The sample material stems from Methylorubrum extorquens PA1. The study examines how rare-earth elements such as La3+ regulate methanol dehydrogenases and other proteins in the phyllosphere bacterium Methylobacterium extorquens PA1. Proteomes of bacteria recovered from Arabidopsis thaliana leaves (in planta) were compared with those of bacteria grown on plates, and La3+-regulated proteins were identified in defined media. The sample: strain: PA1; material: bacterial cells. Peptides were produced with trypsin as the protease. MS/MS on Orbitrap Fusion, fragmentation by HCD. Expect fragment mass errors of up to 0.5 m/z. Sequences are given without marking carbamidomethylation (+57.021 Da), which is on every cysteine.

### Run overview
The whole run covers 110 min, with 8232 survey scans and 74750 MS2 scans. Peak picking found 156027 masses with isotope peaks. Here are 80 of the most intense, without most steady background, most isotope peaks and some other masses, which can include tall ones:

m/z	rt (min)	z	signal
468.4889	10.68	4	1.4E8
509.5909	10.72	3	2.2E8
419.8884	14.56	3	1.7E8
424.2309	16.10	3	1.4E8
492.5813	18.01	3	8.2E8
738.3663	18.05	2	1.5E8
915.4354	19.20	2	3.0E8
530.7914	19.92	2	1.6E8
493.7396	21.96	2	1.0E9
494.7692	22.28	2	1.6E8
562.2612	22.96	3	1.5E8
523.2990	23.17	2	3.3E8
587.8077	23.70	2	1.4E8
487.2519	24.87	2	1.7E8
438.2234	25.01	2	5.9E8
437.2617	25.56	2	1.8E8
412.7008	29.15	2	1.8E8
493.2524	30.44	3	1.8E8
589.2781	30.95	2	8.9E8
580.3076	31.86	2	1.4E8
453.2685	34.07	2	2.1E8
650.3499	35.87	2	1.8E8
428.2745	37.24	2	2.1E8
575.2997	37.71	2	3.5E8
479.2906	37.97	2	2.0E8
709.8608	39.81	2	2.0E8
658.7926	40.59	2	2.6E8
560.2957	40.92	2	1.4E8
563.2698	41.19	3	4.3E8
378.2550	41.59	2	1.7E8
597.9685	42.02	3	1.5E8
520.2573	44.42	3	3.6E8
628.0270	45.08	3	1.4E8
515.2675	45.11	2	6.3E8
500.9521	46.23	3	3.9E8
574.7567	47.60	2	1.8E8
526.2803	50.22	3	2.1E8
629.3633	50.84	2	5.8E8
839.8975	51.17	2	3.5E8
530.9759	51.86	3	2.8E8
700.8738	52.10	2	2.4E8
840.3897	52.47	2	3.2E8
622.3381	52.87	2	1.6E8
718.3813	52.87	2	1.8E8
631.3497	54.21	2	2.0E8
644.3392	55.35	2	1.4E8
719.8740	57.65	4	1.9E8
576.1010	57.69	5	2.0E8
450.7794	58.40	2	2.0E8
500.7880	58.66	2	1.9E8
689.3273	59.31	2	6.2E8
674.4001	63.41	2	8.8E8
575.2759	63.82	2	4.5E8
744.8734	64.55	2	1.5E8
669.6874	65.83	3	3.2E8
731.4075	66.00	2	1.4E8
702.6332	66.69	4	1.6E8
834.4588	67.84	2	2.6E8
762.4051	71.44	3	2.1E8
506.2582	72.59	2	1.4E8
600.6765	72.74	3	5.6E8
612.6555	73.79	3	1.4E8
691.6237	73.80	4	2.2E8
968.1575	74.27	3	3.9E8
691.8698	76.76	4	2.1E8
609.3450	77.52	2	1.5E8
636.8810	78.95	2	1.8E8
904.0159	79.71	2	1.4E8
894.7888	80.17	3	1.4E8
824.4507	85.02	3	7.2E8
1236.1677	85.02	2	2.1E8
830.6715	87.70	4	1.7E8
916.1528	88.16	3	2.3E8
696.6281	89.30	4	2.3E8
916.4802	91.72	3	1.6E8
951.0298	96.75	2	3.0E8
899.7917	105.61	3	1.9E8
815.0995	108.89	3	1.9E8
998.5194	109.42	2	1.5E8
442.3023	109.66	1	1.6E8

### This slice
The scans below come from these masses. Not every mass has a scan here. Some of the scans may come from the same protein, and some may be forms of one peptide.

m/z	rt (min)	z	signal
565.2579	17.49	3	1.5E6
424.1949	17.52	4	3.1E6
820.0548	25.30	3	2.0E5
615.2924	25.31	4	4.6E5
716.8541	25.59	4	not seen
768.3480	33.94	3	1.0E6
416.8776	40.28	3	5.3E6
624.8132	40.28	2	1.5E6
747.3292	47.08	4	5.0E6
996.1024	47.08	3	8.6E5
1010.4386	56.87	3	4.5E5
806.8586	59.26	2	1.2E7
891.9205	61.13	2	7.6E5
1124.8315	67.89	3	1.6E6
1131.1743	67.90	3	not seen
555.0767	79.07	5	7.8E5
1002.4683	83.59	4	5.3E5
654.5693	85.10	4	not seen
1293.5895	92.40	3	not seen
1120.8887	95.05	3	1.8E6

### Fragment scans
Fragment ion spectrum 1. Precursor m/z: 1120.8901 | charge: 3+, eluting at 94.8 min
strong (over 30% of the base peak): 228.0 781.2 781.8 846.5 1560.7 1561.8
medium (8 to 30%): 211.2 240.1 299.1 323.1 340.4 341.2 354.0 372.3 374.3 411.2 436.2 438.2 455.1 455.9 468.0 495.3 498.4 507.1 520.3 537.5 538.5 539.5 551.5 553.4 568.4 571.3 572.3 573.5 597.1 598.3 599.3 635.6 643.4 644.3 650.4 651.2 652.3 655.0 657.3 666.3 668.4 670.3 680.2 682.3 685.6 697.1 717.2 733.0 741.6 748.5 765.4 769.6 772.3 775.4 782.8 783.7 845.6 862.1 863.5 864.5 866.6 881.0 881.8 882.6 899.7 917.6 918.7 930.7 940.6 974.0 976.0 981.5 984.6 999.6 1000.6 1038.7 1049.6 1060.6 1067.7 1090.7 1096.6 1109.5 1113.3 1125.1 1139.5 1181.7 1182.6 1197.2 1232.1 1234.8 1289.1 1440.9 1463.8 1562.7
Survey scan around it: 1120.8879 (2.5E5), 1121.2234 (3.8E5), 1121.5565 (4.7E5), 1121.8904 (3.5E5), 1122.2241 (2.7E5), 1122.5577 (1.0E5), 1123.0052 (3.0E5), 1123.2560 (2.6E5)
Candidates:
#1 LNEQTVTLTIDGESVTVPAGTSVMAAAMHMGTK, 0.99
Labelled peaks:
- b2-NH3, 211.2
- b2, 228.0
- y4, 436.2
- b5-H2O, 568.4
- y5, 573.5
- b6-NH3 or y13 2+, 668.4
- b6, 685.6
- y14 2+, 697.1
- y7, 775.4
- y16 2+, 781.2
- y8, 846.5
- y18 2+, 881.0
- b8, 899.7
- y9, 917.6
- y9 13C, 918.7
- y19 2+, 930.7
- y21 2+, 1038.7
- y25 2+, 1232.1
- y12, 1234.8
- y15, 1463.8
- y16, 1560.7
- y16 13C, 1561.8

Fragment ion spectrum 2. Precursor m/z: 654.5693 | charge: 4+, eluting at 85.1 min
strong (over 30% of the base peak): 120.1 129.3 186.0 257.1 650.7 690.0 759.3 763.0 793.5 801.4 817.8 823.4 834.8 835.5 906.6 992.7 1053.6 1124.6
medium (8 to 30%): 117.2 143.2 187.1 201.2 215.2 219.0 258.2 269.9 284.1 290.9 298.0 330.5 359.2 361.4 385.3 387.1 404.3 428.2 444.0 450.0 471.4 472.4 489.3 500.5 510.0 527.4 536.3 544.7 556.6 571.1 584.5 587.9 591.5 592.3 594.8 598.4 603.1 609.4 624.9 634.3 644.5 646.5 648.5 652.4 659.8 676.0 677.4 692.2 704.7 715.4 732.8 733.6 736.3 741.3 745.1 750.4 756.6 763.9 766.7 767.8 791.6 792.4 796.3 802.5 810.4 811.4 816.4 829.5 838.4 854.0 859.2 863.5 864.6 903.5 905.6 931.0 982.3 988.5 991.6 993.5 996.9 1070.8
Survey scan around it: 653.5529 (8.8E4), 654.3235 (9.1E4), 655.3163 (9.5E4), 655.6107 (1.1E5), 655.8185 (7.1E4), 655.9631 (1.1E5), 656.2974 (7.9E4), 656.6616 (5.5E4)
Candidates:
#1 ITDPWREVSWEEAINHAASEFK, 0.90
Labelled peaks:
- imm(F), 120.1
- b2, 215.2
- b6 2+, 385.3
- b7 2+, 450.0
- y6, 652.4
- y19 3+, 763.0
- y13 2+, 766.7
- y21 3+, 834.8
- y8, 903.5
- b18 2+, 1053.6

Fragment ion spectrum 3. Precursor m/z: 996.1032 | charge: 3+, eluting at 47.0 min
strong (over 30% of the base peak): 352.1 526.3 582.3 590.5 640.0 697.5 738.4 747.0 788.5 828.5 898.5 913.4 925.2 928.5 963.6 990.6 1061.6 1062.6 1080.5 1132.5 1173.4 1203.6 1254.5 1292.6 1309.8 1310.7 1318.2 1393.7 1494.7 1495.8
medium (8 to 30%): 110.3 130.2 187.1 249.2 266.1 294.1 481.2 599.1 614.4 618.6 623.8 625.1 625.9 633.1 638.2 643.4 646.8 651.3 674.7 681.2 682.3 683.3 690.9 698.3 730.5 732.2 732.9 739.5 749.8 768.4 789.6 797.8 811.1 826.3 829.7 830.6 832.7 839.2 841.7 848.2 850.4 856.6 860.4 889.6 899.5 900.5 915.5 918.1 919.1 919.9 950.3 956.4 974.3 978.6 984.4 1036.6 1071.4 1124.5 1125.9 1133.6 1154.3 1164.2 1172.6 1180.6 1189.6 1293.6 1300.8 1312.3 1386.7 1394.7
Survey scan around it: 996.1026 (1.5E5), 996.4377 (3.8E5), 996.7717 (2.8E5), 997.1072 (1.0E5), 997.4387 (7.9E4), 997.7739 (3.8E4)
Candidates:
#1 TIHQYGQPDHSEVTTCAYCGVGCAFK, 0.99
Labelled peaks:
- imm(H), 110.3
- y2, 294.1
- y5, 582.3
- b11 2+, 633.1
- b5, 643.4
- y11 2+, 646.8
- b6-NH3, 683.3
- b12 2+ or y12 2+, 697.5
- y7, 738.4
- y7 13C, 739.5
- b13 2+, 747.0
- b14-H2O 2+ or y14-H2O 2+, 788.5
- y14 2+ or b14 2+, 797.8
- b7, 828.5
- b15 2+, 848.2
- y8, 898.5
- y8 13C, 899.5
- y24 3+, 925.2
- b17 2+, 963.6
- y17 2+, 974.3
- y9, 1061.6
- y10, 1132.5
- y10 13C, 1133.6
- y21 2+, 1172.6
- y11, 1292.6
- y11 13C, 1293.6
- y23 2+, 1318.2
- y24 2+, 1386.7
- y12 or b12, 1393.7
- y13, 1494.7

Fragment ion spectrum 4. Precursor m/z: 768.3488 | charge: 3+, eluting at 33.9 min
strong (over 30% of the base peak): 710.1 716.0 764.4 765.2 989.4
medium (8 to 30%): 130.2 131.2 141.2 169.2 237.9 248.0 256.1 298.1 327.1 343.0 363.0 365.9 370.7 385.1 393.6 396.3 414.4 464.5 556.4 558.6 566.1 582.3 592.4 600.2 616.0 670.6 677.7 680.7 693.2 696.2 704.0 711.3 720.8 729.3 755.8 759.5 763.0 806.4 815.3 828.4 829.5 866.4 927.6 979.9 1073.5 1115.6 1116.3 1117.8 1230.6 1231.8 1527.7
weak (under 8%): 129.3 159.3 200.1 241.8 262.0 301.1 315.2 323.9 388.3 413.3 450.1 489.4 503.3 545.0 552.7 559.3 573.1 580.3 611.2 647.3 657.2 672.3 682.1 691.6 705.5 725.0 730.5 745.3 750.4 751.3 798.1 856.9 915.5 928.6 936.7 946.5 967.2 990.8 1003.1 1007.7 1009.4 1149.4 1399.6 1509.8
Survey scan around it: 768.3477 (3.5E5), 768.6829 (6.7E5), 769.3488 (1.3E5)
Candidates:
#1 GTPASCTTPAEN[+0.9840]GMVVHTQTDK, 0.95
Labelled peaks:
- y1-NH3, 130.2
- b3, 256.1
- y2, 262.0
- b4, 327.1
- b5-H2O, 396.3
- y8 2+, 464.5
- y10 2+, 558.6
- y5, 592.4
- y11 2+, 616.0
- a7, 647.3
- y20-H2O 3+ or y20-NH3 3+, 710.1
- y6-H2O, 711.3
- y13 2+, 716.0
- y6, 729.3
- y6 13C, 730.5
- y14 2+, 764.4
- y15 2+, 815.3
- y7, 828.4
- y8, 927.6
- y8 13C, 928.6
- y18-H2O 2+, 979.9
- y18 2+, 989.4
- b11, 1073.5
- y10, 1115.6
- y11, 1230.6
- y11 13C, 1231.8
- y14-H2O, 1509.8
- y14, 1527.7

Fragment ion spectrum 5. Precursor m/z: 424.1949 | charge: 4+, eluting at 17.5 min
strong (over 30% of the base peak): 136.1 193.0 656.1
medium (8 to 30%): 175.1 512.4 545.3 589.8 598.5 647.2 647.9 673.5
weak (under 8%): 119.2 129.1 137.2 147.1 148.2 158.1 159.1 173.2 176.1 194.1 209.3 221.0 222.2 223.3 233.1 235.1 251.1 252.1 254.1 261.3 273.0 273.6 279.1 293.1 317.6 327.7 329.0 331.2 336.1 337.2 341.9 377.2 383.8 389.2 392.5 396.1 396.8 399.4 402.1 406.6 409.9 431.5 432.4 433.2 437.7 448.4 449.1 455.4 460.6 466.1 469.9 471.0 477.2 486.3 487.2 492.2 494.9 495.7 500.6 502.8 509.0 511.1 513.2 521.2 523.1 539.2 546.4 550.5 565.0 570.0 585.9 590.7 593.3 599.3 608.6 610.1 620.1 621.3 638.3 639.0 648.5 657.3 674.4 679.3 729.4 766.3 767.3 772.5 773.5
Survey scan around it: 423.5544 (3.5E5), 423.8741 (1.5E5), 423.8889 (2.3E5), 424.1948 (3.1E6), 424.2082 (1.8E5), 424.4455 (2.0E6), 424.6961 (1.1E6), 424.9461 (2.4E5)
Candidates:
#1 YGYDGDNHVKPASDR, 0.99
Labelled peaks:
- imm(Y), 136.1
- y1, 175.1
- a2, 193.0
- y3, 377.2
- y4, 448.4
- y9 2+, 512.4
- y5, 545.3
- y5 13C, 546.4
- y11 2+, 598.5
- y12-H2O 2+ or y12-NH3 2+, 647.2
- y12 2+, 656.1
- y6, 673.5
- y6 13C, 674.4
- y7, 772.5
- y7 13C, 773.5

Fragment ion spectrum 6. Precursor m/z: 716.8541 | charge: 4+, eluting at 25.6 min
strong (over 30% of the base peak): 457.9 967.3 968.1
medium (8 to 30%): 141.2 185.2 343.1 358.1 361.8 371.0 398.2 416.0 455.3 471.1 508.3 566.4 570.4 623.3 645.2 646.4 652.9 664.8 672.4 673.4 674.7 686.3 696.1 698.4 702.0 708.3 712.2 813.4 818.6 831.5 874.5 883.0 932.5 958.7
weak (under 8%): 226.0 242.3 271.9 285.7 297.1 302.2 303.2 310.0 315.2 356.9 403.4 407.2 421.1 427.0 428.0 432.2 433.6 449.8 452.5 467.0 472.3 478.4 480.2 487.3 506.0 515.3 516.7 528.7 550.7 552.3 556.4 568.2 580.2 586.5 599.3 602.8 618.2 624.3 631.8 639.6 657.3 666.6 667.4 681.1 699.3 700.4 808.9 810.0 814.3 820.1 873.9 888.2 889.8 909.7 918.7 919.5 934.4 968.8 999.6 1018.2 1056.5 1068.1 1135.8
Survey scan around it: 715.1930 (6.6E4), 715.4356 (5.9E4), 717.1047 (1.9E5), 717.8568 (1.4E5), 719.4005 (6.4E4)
Candidates:
#1 RGTPASCTTPAENGMVVHTQTDKLHR, 0.99
Labelled peaks:
- b3-H2O, 297.1
- b3, 315.2
- a5, 455.3
- b9-H2O 2+, 457.9
- y13 3+, 508.3
- b6-H2O, 552.3
- b6, 570.4
- b18 3+, 623.3
- y17 3+, 645.2
- b13 2+, 672.4
- b8-H2O, 813.4
- y14 2+ or y22 3+, 818.6
- b8, 831.5
- y15 2+, 883.0
- b9, 932.5
- y17 2+, 967.3
- y19 2+, 1068.1

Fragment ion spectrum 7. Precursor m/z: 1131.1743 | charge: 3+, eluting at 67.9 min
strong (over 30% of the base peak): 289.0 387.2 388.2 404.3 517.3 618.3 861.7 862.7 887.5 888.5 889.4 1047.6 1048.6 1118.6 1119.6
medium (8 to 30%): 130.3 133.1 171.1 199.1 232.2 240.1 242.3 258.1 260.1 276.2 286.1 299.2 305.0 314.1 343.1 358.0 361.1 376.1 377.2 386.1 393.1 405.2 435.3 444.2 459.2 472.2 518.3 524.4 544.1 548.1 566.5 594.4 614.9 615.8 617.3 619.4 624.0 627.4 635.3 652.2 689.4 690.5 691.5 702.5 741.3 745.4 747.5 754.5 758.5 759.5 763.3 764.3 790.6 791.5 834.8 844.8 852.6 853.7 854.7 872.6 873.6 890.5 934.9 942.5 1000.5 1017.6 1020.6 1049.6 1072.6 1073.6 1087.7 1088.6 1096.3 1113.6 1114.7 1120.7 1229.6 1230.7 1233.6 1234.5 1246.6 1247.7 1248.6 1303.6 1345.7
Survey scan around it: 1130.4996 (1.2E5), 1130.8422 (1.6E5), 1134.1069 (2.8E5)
Candidates:
#1 VAAGPTNFM[+15.9949]QSECVSCGACVQACPTATLQEK isolated at M+3, 0.85
Labelled peaks:
- b2, 171.1
- y2, 276.2
- b4, 299.2
- y3, 404.3
- y3 13C, 405.2
- y4, 517.3
- y9 2+, 524.4
- b7-NH3, 594.4
- y5, 618.3
- y5 13C, 619.4
- y11 2+, 624.0
- y6, 689.4
- y6 13C, 690.5
- b8, 758.5
- y7, 790.6
- y8, 887.5
- b18 2+, 942.5
- y9, 1047.6
- y10, 1118.6
- y10 13C, 1119.6
- y11-NH3, 1229.6
- y11-NH3 13C, 1230.7
- y11, 1246.6
- y11 13C, 1247.7
- y12, 1345.7

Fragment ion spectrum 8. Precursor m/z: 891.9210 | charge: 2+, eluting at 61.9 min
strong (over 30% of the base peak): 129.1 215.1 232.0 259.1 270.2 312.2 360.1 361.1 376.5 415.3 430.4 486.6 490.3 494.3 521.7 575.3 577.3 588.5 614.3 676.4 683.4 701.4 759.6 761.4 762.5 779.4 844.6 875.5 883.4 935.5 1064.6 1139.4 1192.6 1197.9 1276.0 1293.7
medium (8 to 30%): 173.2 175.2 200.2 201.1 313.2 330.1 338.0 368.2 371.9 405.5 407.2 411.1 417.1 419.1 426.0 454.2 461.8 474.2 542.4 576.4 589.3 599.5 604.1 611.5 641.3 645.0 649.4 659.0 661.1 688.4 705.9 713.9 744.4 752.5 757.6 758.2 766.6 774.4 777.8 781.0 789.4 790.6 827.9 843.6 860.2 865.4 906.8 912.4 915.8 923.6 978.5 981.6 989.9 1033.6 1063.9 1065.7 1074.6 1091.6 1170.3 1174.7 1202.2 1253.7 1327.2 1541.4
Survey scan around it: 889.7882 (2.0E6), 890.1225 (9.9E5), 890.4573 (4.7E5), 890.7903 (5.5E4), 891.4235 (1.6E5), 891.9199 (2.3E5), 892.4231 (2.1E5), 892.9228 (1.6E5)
Candidates:
#1 ACEETQGTFALTIEGR, 0.98
Labelled peaks:
- y1, 175.2
- y2 or b2, 232.0
- y3 or b3, 361.1
- y4, 474.2
- b4, 490.3
- y5, 575.3
- y5 13C, 576.4
- y6, 688.4
- b7-H2O, 758.2
- y7, 759.6
- b8-NH3, 860.2
- y10, 1064.6
- y10 13C, 1065.7
- y11-H2O, 1174.7
- y11, 1192.6
- y12, 1293.7

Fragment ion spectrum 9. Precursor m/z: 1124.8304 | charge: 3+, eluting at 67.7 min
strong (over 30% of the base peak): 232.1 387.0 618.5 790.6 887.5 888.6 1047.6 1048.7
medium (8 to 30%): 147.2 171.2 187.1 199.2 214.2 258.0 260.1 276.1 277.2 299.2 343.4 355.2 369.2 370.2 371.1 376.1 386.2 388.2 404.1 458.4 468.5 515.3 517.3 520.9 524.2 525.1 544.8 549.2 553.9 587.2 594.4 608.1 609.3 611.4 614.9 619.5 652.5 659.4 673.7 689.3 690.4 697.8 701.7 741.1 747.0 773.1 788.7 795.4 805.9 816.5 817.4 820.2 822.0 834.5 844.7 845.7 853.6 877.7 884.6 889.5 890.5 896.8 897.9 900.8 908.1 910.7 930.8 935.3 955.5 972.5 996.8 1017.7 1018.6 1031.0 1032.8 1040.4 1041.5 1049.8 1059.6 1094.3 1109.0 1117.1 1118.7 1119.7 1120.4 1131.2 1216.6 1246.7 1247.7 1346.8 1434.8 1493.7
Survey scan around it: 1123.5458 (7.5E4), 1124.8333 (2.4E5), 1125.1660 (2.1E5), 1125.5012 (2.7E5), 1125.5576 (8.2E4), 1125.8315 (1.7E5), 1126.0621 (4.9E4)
Candidates:
#1 VAAGPTNFMQSECVSCGACVQACPTATLQEK, 0.99
Labelled peaks:
- y1, 147.2
- b2, 171.2
- a3, 214.2
- y2, 276.1
- b4, 299.2
- y3, 404.1
- y4, 517.3
- b7, 611.4
- y5, 618.5
- y5 13C, 619.5
- y6, 689.3
- y7 or b15 2+, 790.6
- y8, 887.5
- y8 13C, 888.6
- b10, 1017.7
- b10 13C, 1018.6
- y9, 1047.6
- y10, 1118.7
- b12-NH3, 1216.6
- y11, 1246.7
- y11 13C, 1247.7

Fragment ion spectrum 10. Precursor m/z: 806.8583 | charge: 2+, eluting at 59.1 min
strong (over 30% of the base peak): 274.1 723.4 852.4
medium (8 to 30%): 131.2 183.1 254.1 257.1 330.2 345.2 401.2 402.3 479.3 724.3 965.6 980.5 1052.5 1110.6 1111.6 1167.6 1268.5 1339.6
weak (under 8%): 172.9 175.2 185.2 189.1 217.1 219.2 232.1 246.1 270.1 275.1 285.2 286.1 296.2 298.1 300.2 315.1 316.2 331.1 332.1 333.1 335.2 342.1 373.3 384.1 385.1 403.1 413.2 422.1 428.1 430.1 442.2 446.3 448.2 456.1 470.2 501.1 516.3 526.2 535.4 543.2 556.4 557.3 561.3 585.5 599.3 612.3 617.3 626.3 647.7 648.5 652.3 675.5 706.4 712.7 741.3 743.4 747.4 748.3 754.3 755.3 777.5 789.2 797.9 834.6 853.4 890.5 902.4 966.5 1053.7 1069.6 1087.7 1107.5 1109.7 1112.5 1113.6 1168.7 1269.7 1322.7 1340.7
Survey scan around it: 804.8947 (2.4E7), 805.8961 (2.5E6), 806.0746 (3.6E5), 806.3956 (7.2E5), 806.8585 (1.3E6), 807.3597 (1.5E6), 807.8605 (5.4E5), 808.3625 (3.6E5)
Candidates:
#1 LCATDSLEPFGSCR, 0.99
Labelled peaks:
- y1, 175.2
- a2, 246.1
- b2, 274.1
- y2, 335.2
- b3, 345.2
- y3, 422.1
- b4, 446.3
- y4, 479.3
- b5-H2O, 543.2
- b5, 561.3
- y5, 626.3
- y6-NH3, 706.4
- y6, 723.4
- y6 13C, 724.3
- b7-H2O, 743.4
- y7, 852.4
- y7 13C, 853.4
- b8, 890.5
- y8, 965.6
- y8 13C, 966.5
- y9, 1052.5
- y9 13C, 1053.7
- y10, 1167.6
- y10 13C, 1168.7
- y11, 1268.5
- y12-NH3, 1322.7
- y12, 1339.6
- y12 13C, 1340.7

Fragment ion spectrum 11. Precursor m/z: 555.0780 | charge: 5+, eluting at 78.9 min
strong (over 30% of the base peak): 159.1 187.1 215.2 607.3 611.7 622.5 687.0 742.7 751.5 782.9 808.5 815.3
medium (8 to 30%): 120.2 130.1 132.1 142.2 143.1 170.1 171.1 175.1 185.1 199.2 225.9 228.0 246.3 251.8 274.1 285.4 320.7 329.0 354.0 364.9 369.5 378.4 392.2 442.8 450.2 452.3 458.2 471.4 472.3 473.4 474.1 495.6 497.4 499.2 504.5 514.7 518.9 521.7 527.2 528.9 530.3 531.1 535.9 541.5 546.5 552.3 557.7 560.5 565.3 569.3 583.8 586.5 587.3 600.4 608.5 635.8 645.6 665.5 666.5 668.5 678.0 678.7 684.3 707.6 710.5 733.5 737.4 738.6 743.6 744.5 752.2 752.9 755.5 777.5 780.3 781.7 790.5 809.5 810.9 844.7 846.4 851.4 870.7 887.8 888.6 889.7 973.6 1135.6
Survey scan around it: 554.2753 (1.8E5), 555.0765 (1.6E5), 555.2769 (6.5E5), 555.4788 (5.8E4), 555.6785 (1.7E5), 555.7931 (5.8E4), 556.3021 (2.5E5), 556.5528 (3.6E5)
Against scan 2, the neutral mass is about 156.11 Da heavier. The peaks in common include scan 2's b2. Moved by the same mass, divided by the ion's charge: scan 2's y6 to 808.5 (y7 here), y13 2+ to 844.7 (y14 2+ here).
Candidates:
#1 ITDPWREVSWEEAINHAASEFKR, 0.99
Labelled peaks:
- imm(F), 120.2
- imm(W), 159.1
- y1, 175.1
- a2, 187.1
- b2, 215.2
- y3, 450.2
- y11 2+, 622.5
- y5, 666.5
- y12 2+, 687.0
- y6, 737.4
- y13 2+, 751.5
- y19 3+, 782.9
- y7-H2O, 790.5
- y7, 808.5
- y7 13C, 809.5
- y14 2+, 844.7

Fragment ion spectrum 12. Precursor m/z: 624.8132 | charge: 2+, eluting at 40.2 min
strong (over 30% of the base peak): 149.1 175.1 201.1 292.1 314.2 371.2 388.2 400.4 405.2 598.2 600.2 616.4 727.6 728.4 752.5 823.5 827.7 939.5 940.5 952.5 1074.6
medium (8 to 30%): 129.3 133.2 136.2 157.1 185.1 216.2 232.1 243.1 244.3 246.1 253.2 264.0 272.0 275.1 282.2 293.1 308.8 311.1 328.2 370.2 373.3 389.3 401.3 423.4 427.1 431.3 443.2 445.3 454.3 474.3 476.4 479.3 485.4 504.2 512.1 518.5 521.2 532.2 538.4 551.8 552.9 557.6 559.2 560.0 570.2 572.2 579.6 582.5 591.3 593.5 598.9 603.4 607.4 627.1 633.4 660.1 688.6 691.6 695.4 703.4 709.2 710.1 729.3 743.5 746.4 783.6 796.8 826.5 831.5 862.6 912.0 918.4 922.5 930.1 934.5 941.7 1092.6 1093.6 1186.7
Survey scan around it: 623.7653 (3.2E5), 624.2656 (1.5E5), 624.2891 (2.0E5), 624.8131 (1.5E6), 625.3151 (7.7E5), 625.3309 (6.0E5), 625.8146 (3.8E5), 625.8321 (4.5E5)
Candidates:
#1 MCLVEIDGRR, 0.99
Labelled peaks:
- y1-H2O, 157.1
- y1, 175.1
- b2, 292.1
- y5 2+, 308.8
- y2-NH3, 314.2
- y6 2+, 373.3
- y3, 388.2
- y3 13C, 389.3
- b3, 405.2
- a4, 476.4
- y8 2+, 479.3
- b4, 504.2
- y5, 616.4
- b6-H2O or y6-NH3, 728.4
- b6, 746.4
- y7-H2O, 826.5
- b8, 918.4
- b9, 1074.6

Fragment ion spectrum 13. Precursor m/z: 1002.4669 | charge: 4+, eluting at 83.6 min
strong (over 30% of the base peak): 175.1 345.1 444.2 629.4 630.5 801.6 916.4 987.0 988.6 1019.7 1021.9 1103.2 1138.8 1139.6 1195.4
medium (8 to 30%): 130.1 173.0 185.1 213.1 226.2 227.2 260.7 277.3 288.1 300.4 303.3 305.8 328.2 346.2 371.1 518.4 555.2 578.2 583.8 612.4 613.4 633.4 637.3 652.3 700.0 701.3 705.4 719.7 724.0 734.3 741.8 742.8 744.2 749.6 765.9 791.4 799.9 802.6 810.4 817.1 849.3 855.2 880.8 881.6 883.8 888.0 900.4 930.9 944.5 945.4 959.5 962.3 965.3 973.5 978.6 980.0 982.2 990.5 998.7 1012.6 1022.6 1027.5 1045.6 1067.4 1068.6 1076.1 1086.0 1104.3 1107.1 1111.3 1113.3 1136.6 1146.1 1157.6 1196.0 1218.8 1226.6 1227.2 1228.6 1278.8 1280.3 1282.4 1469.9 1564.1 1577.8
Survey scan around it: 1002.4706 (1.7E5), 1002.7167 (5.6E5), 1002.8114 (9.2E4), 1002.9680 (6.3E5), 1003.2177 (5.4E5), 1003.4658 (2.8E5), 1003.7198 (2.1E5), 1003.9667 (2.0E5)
Candidates:
#1 KGVMELYISDHPLDCLTCAANGDCELQDTAGQVGLR, 0.99
Labelled peaks:
- y1, 175.1
- y2, 288.1
- y3-NH3, 328.2
- y3, 345.1
- y4, 444.2
- y5-NH3, 555.2
- y6, 629.4
- b11 2+, 637.3
- y13 2+, 724.0
- b14 2+, 799.9
- y8, 801.6
- y8 13C, 802.6
- y9, 916.4
- b17 2+, 987.0
- b26 3+, 988.6
- y10-NH3, 1027.5
- b18 2+, 1067.4
- y20 2+, 1068.6
- b10, 1136.6
- y11, 1157.6
- b21 2+, 1195.4

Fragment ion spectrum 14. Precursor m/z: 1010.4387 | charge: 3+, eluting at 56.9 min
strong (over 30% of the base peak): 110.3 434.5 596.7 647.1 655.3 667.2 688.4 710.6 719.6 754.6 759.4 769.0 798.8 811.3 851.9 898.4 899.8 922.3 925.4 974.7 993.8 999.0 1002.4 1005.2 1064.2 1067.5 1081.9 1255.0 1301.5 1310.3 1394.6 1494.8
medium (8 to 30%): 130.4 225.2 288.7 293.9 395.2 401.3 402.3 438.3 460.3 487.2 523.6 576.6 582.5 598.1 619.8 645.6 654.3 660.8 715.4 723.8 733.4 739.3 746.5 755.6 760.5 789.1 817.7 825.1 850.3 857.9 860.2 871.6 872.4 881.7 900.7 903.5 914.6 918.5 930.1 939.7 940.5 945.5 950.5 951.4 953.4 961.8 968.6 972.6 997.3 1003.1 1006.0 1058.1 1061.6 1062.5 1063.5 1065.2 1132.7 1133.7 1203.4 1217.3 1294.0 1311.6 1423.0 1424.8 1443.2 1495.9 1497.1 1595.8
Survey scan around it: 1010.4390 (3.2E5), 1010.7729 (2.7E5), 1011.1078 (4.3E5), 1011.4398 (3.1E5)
Against scan 3, the neutral mass is about 43.01 Da heavier. Shared peaks include that scan's y5, y8, y9, y10 and y13. Shifted by that mass, divided by the ion's charge: that scan's b11 2+ to 654.3.
Candidates:
#1 [+43.0058]-TIHQYGQPDHSEVTTCAYCGVGCAFK, 0.80
Labelled peaks:
- imm(H), 110.3
- b3, 395.2
- y5, 582.5
- b11 2+, 654.3
- y18 3+, 688.4
- a6, 715.4
- y8, 898.4
- b16-H2O 2+ or a8, 940.5
- b8-H2O, 950.5
- b8-NH3, 951.4
- b8, 968.6
- y9, 1061.6
- y9 13C, 1062.5
- y10, 1132.7
- b10-NH3, 1203.4
- y25 2+, 1443.2
- y13, 1494.8
- y13 13C, 1495.9

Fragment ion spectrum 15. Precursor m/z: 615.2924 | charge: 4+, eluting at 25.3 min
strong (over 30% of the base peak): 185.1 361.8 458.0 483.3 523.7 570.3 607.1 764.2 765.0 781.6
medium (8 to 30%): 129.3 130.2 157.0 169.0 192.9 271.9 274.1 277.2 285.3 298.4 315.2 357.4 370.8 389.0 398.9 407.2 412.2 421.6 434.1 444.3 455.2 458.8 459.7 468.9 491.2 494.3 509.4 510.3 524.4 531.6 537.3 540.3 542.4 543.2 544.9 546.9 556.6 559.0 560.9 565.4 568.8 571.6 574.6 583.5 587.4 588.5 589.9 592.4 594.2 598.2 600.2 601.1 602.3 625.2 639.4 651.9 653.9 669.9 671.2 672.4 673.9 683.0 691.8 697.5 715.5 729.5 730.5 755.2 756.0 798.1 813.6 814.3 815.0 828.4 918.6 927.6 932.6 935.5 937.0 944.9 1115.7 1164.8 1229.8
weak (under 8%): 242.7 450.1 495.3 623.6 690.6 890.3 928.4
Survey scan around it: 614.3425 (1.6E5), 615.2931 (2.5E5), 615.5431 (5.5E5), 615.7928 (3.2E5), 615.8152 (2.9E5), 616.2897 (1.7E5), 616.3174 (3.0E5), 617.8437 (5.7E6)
Compared with scan 6, the neutral mass is about 406.25 Da lighter. Recurring here: that scan's b3, b6 and b13 2+. Shifted by that mass, divided by the ion's charge: that scan's y17 2+ to 764.2 (y14 2+ here).
Candidates:
#1 RGTPASCTTPAENGMVVHTQTDK, 0.99
Labelled peaks:
- b3, 315.2
- b4, 412.2
- b5, 483.3
- y4, 491.2
- b6, 570.3
- y5, 592.4
- b13 2+, 672.4
- y13 2+ or y20 3+, 715.5
- y6, 729.5
- y14 2+, 764.2
- b8-NH3 or y15 2+, 814.3
- y7, 828.4
- y8, 927.6
- y17 2+, 944.9
- y10, 1115.7

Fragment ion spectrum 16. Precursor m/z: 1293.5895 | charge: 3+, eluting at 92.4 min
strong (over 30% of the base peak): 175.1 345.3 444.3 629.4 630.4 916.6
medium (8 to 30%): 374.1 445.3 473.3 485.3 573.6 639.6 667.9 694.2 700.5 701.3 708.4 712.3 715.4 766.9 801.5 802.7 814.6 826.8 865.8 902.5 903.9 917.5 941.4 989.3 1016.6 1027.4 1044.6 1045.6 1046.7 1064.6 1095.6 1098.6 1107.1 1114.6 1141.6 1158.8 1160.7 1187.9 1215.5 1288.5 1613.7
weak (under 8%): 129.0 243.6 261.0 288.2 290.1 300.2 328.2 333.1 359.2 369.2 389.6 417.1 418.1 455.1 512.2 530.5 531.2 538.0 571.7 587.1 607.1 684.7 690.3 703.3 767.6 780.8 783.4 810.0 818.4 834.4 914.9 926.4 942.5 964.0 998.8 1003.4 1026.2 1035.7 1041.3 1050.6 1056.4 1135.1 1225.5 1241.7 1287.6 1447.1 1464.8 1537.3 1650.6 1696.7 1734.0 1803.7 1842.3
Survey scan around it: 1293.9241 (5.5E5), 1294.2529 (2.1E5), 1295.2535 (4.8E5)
Relative to scan 13, the neutral mass is about 128.09 Da lighter. Shared peaks include scan 13's y1, y3, y4, y6, y8 and y9. Shifted by that mass, divided by the ion's charge: scan 13's b11 2+ to 573.6 (b10 2+ here).
Candidates:
#1 GVMELYISDHPLDCLTCAANGDCELQDTAGQVGLR, 0.99
Labelled peaks:
- a2, 129.0
- y1, 175.1
- y3-NH3, 328.2
- y3, 345.3
- b4, 417.1
- y4, 444.3
- y4 13C, 445.3
- b5-H2O, 512.2
- b10 2+, 573.6
- y6, 629.4
- y7, 700.5
- y8-H2O, 783.4
- y8, 801.5
- y15 2+, 810.0
- y17 2+, 902.5
- y9, 916.6
- y9 13C, 917.5
- y10, 1044.6
- y28 2+, 1537.3
- b14-NH3, 1613.7

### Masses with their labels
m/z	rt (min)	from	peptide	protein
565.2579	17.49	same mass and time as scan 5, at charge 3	YGYDGDNHVKPASDR	Formate dehydrogenase subunit alpha (A0A1S1P3A3)
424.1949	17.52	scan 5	YGYDGDNHVKPASDR	Formate dehydrogenase subunit alpha (A0A1S1P3A3)
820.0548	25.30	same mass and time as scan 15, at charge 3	RGTPASCTTPAENGMVVHTQTDK	Formate dehydrogenase subunit alpha (A0A1S1P3A3)
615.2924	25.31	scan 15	RGTPASCTTPAENGMVVHTQTDK	Formate dehydrogenase subunit alpha (A0A1S1P3A3)
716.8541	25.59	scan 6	RGTPASCTTPAENGMVVHTQTDKLHR	Formate dehydrogenase subunit alpha (A0A1S1P3A3)
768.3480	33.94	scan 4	GTPASCTTPAEN[+0.9840]GMVVHTQTDK	Formate dehydrogenase subunit alpha (A0A1S1P3A3)
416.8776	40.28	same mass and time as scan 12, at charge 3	MCLVEIDGRR	Formate dehydrogenase subunit alpha (A0A1S1P3A3)
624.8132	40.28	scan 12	MCLVEIDGRR	Formate dehydrogenase subunit alpha (A0A1S1P3A3)
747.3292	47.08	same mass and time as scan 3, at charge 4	TIHQYGQPDHSEVTTCAYCGVGCAFK	Formate dehydrogenase subunit alpha (A0A1S1P3A3)
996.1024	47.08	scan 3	TIHQYGQPDHSEVTTCAYCGVGCAFK	Formate dehydrogenase subunit alpha (A0A1S1P3A3)
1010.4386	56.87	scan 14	[+43.0058]-TIHQYGQPDHSEVTTCAYCGVGCAFK (uncertain)	Formate dehydrogenase subunit alpha (A0A1S1P3A3), if the peptide is right
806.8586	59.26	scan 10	LCATDSLEPFGSCR	Formate dehydrogenase subunit alpha (A0A1S1P3A3)
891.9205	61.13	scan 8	ACEETQGTFALTIEGR	Formate dehydrogenase subunit alpha (A0A1S1P3A3)
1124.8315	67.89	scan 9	VAAGPTNFMQSECVSCGACVQACPTATLQEK	Formate dehydrogenase subunit alpha (A0A1S1P3A3)
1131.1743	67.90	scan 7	VAAGPTNFM[+15.9949]QSECVSCGACVQACPTATLQEK isolated at M+3	Formate dehydrogenase subunit alpha (A0A1S1P3A3)
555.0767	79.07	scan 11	ITDPWREVSWEEAINHAASEFKR	Formate dehydrogenase subunit alpha (A0A1S1P3A3)
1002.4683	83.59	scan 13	KGVMELYISDHPLDCLTCAANGDCELQDTAGQVGLR	Formate dehydrogenase subunit alpha (A0A1S1P3A3)
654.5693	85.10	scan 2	ITDPWREVSWEEAINHAASEFK	Formate dehydrogenase subunit alpha (A0A1S1P3A3)
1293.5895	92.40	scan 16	GVMELYISDHPLDCLTCAANGDCELQDTAGQVGLR	Formate dehydrogenase subunit alpha (A0A1S1P3A3)
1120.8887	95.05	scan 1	LNEQTVTLTIDGESVTVPAGTSVMAAAMHMGTK	Formate dehydrogenase subunit alpha (A0A1S1P3A3)

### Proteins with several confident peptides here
- Scans 1, 2, 3, 4, 5, 6, 7, 8, 9, 10, 11, 12, 13, 15 and 16: 14 peptides of Formate dehydrogenase subunit alpha (BK022_05315, A0A1S1P3A3, Methylorubrum extorquens). These scans cover residues 15-47, 51-99, 102-137, 141-155, 182-197, 203-259 and 309-331 of its 950 residues. Scan 14 may belong here too.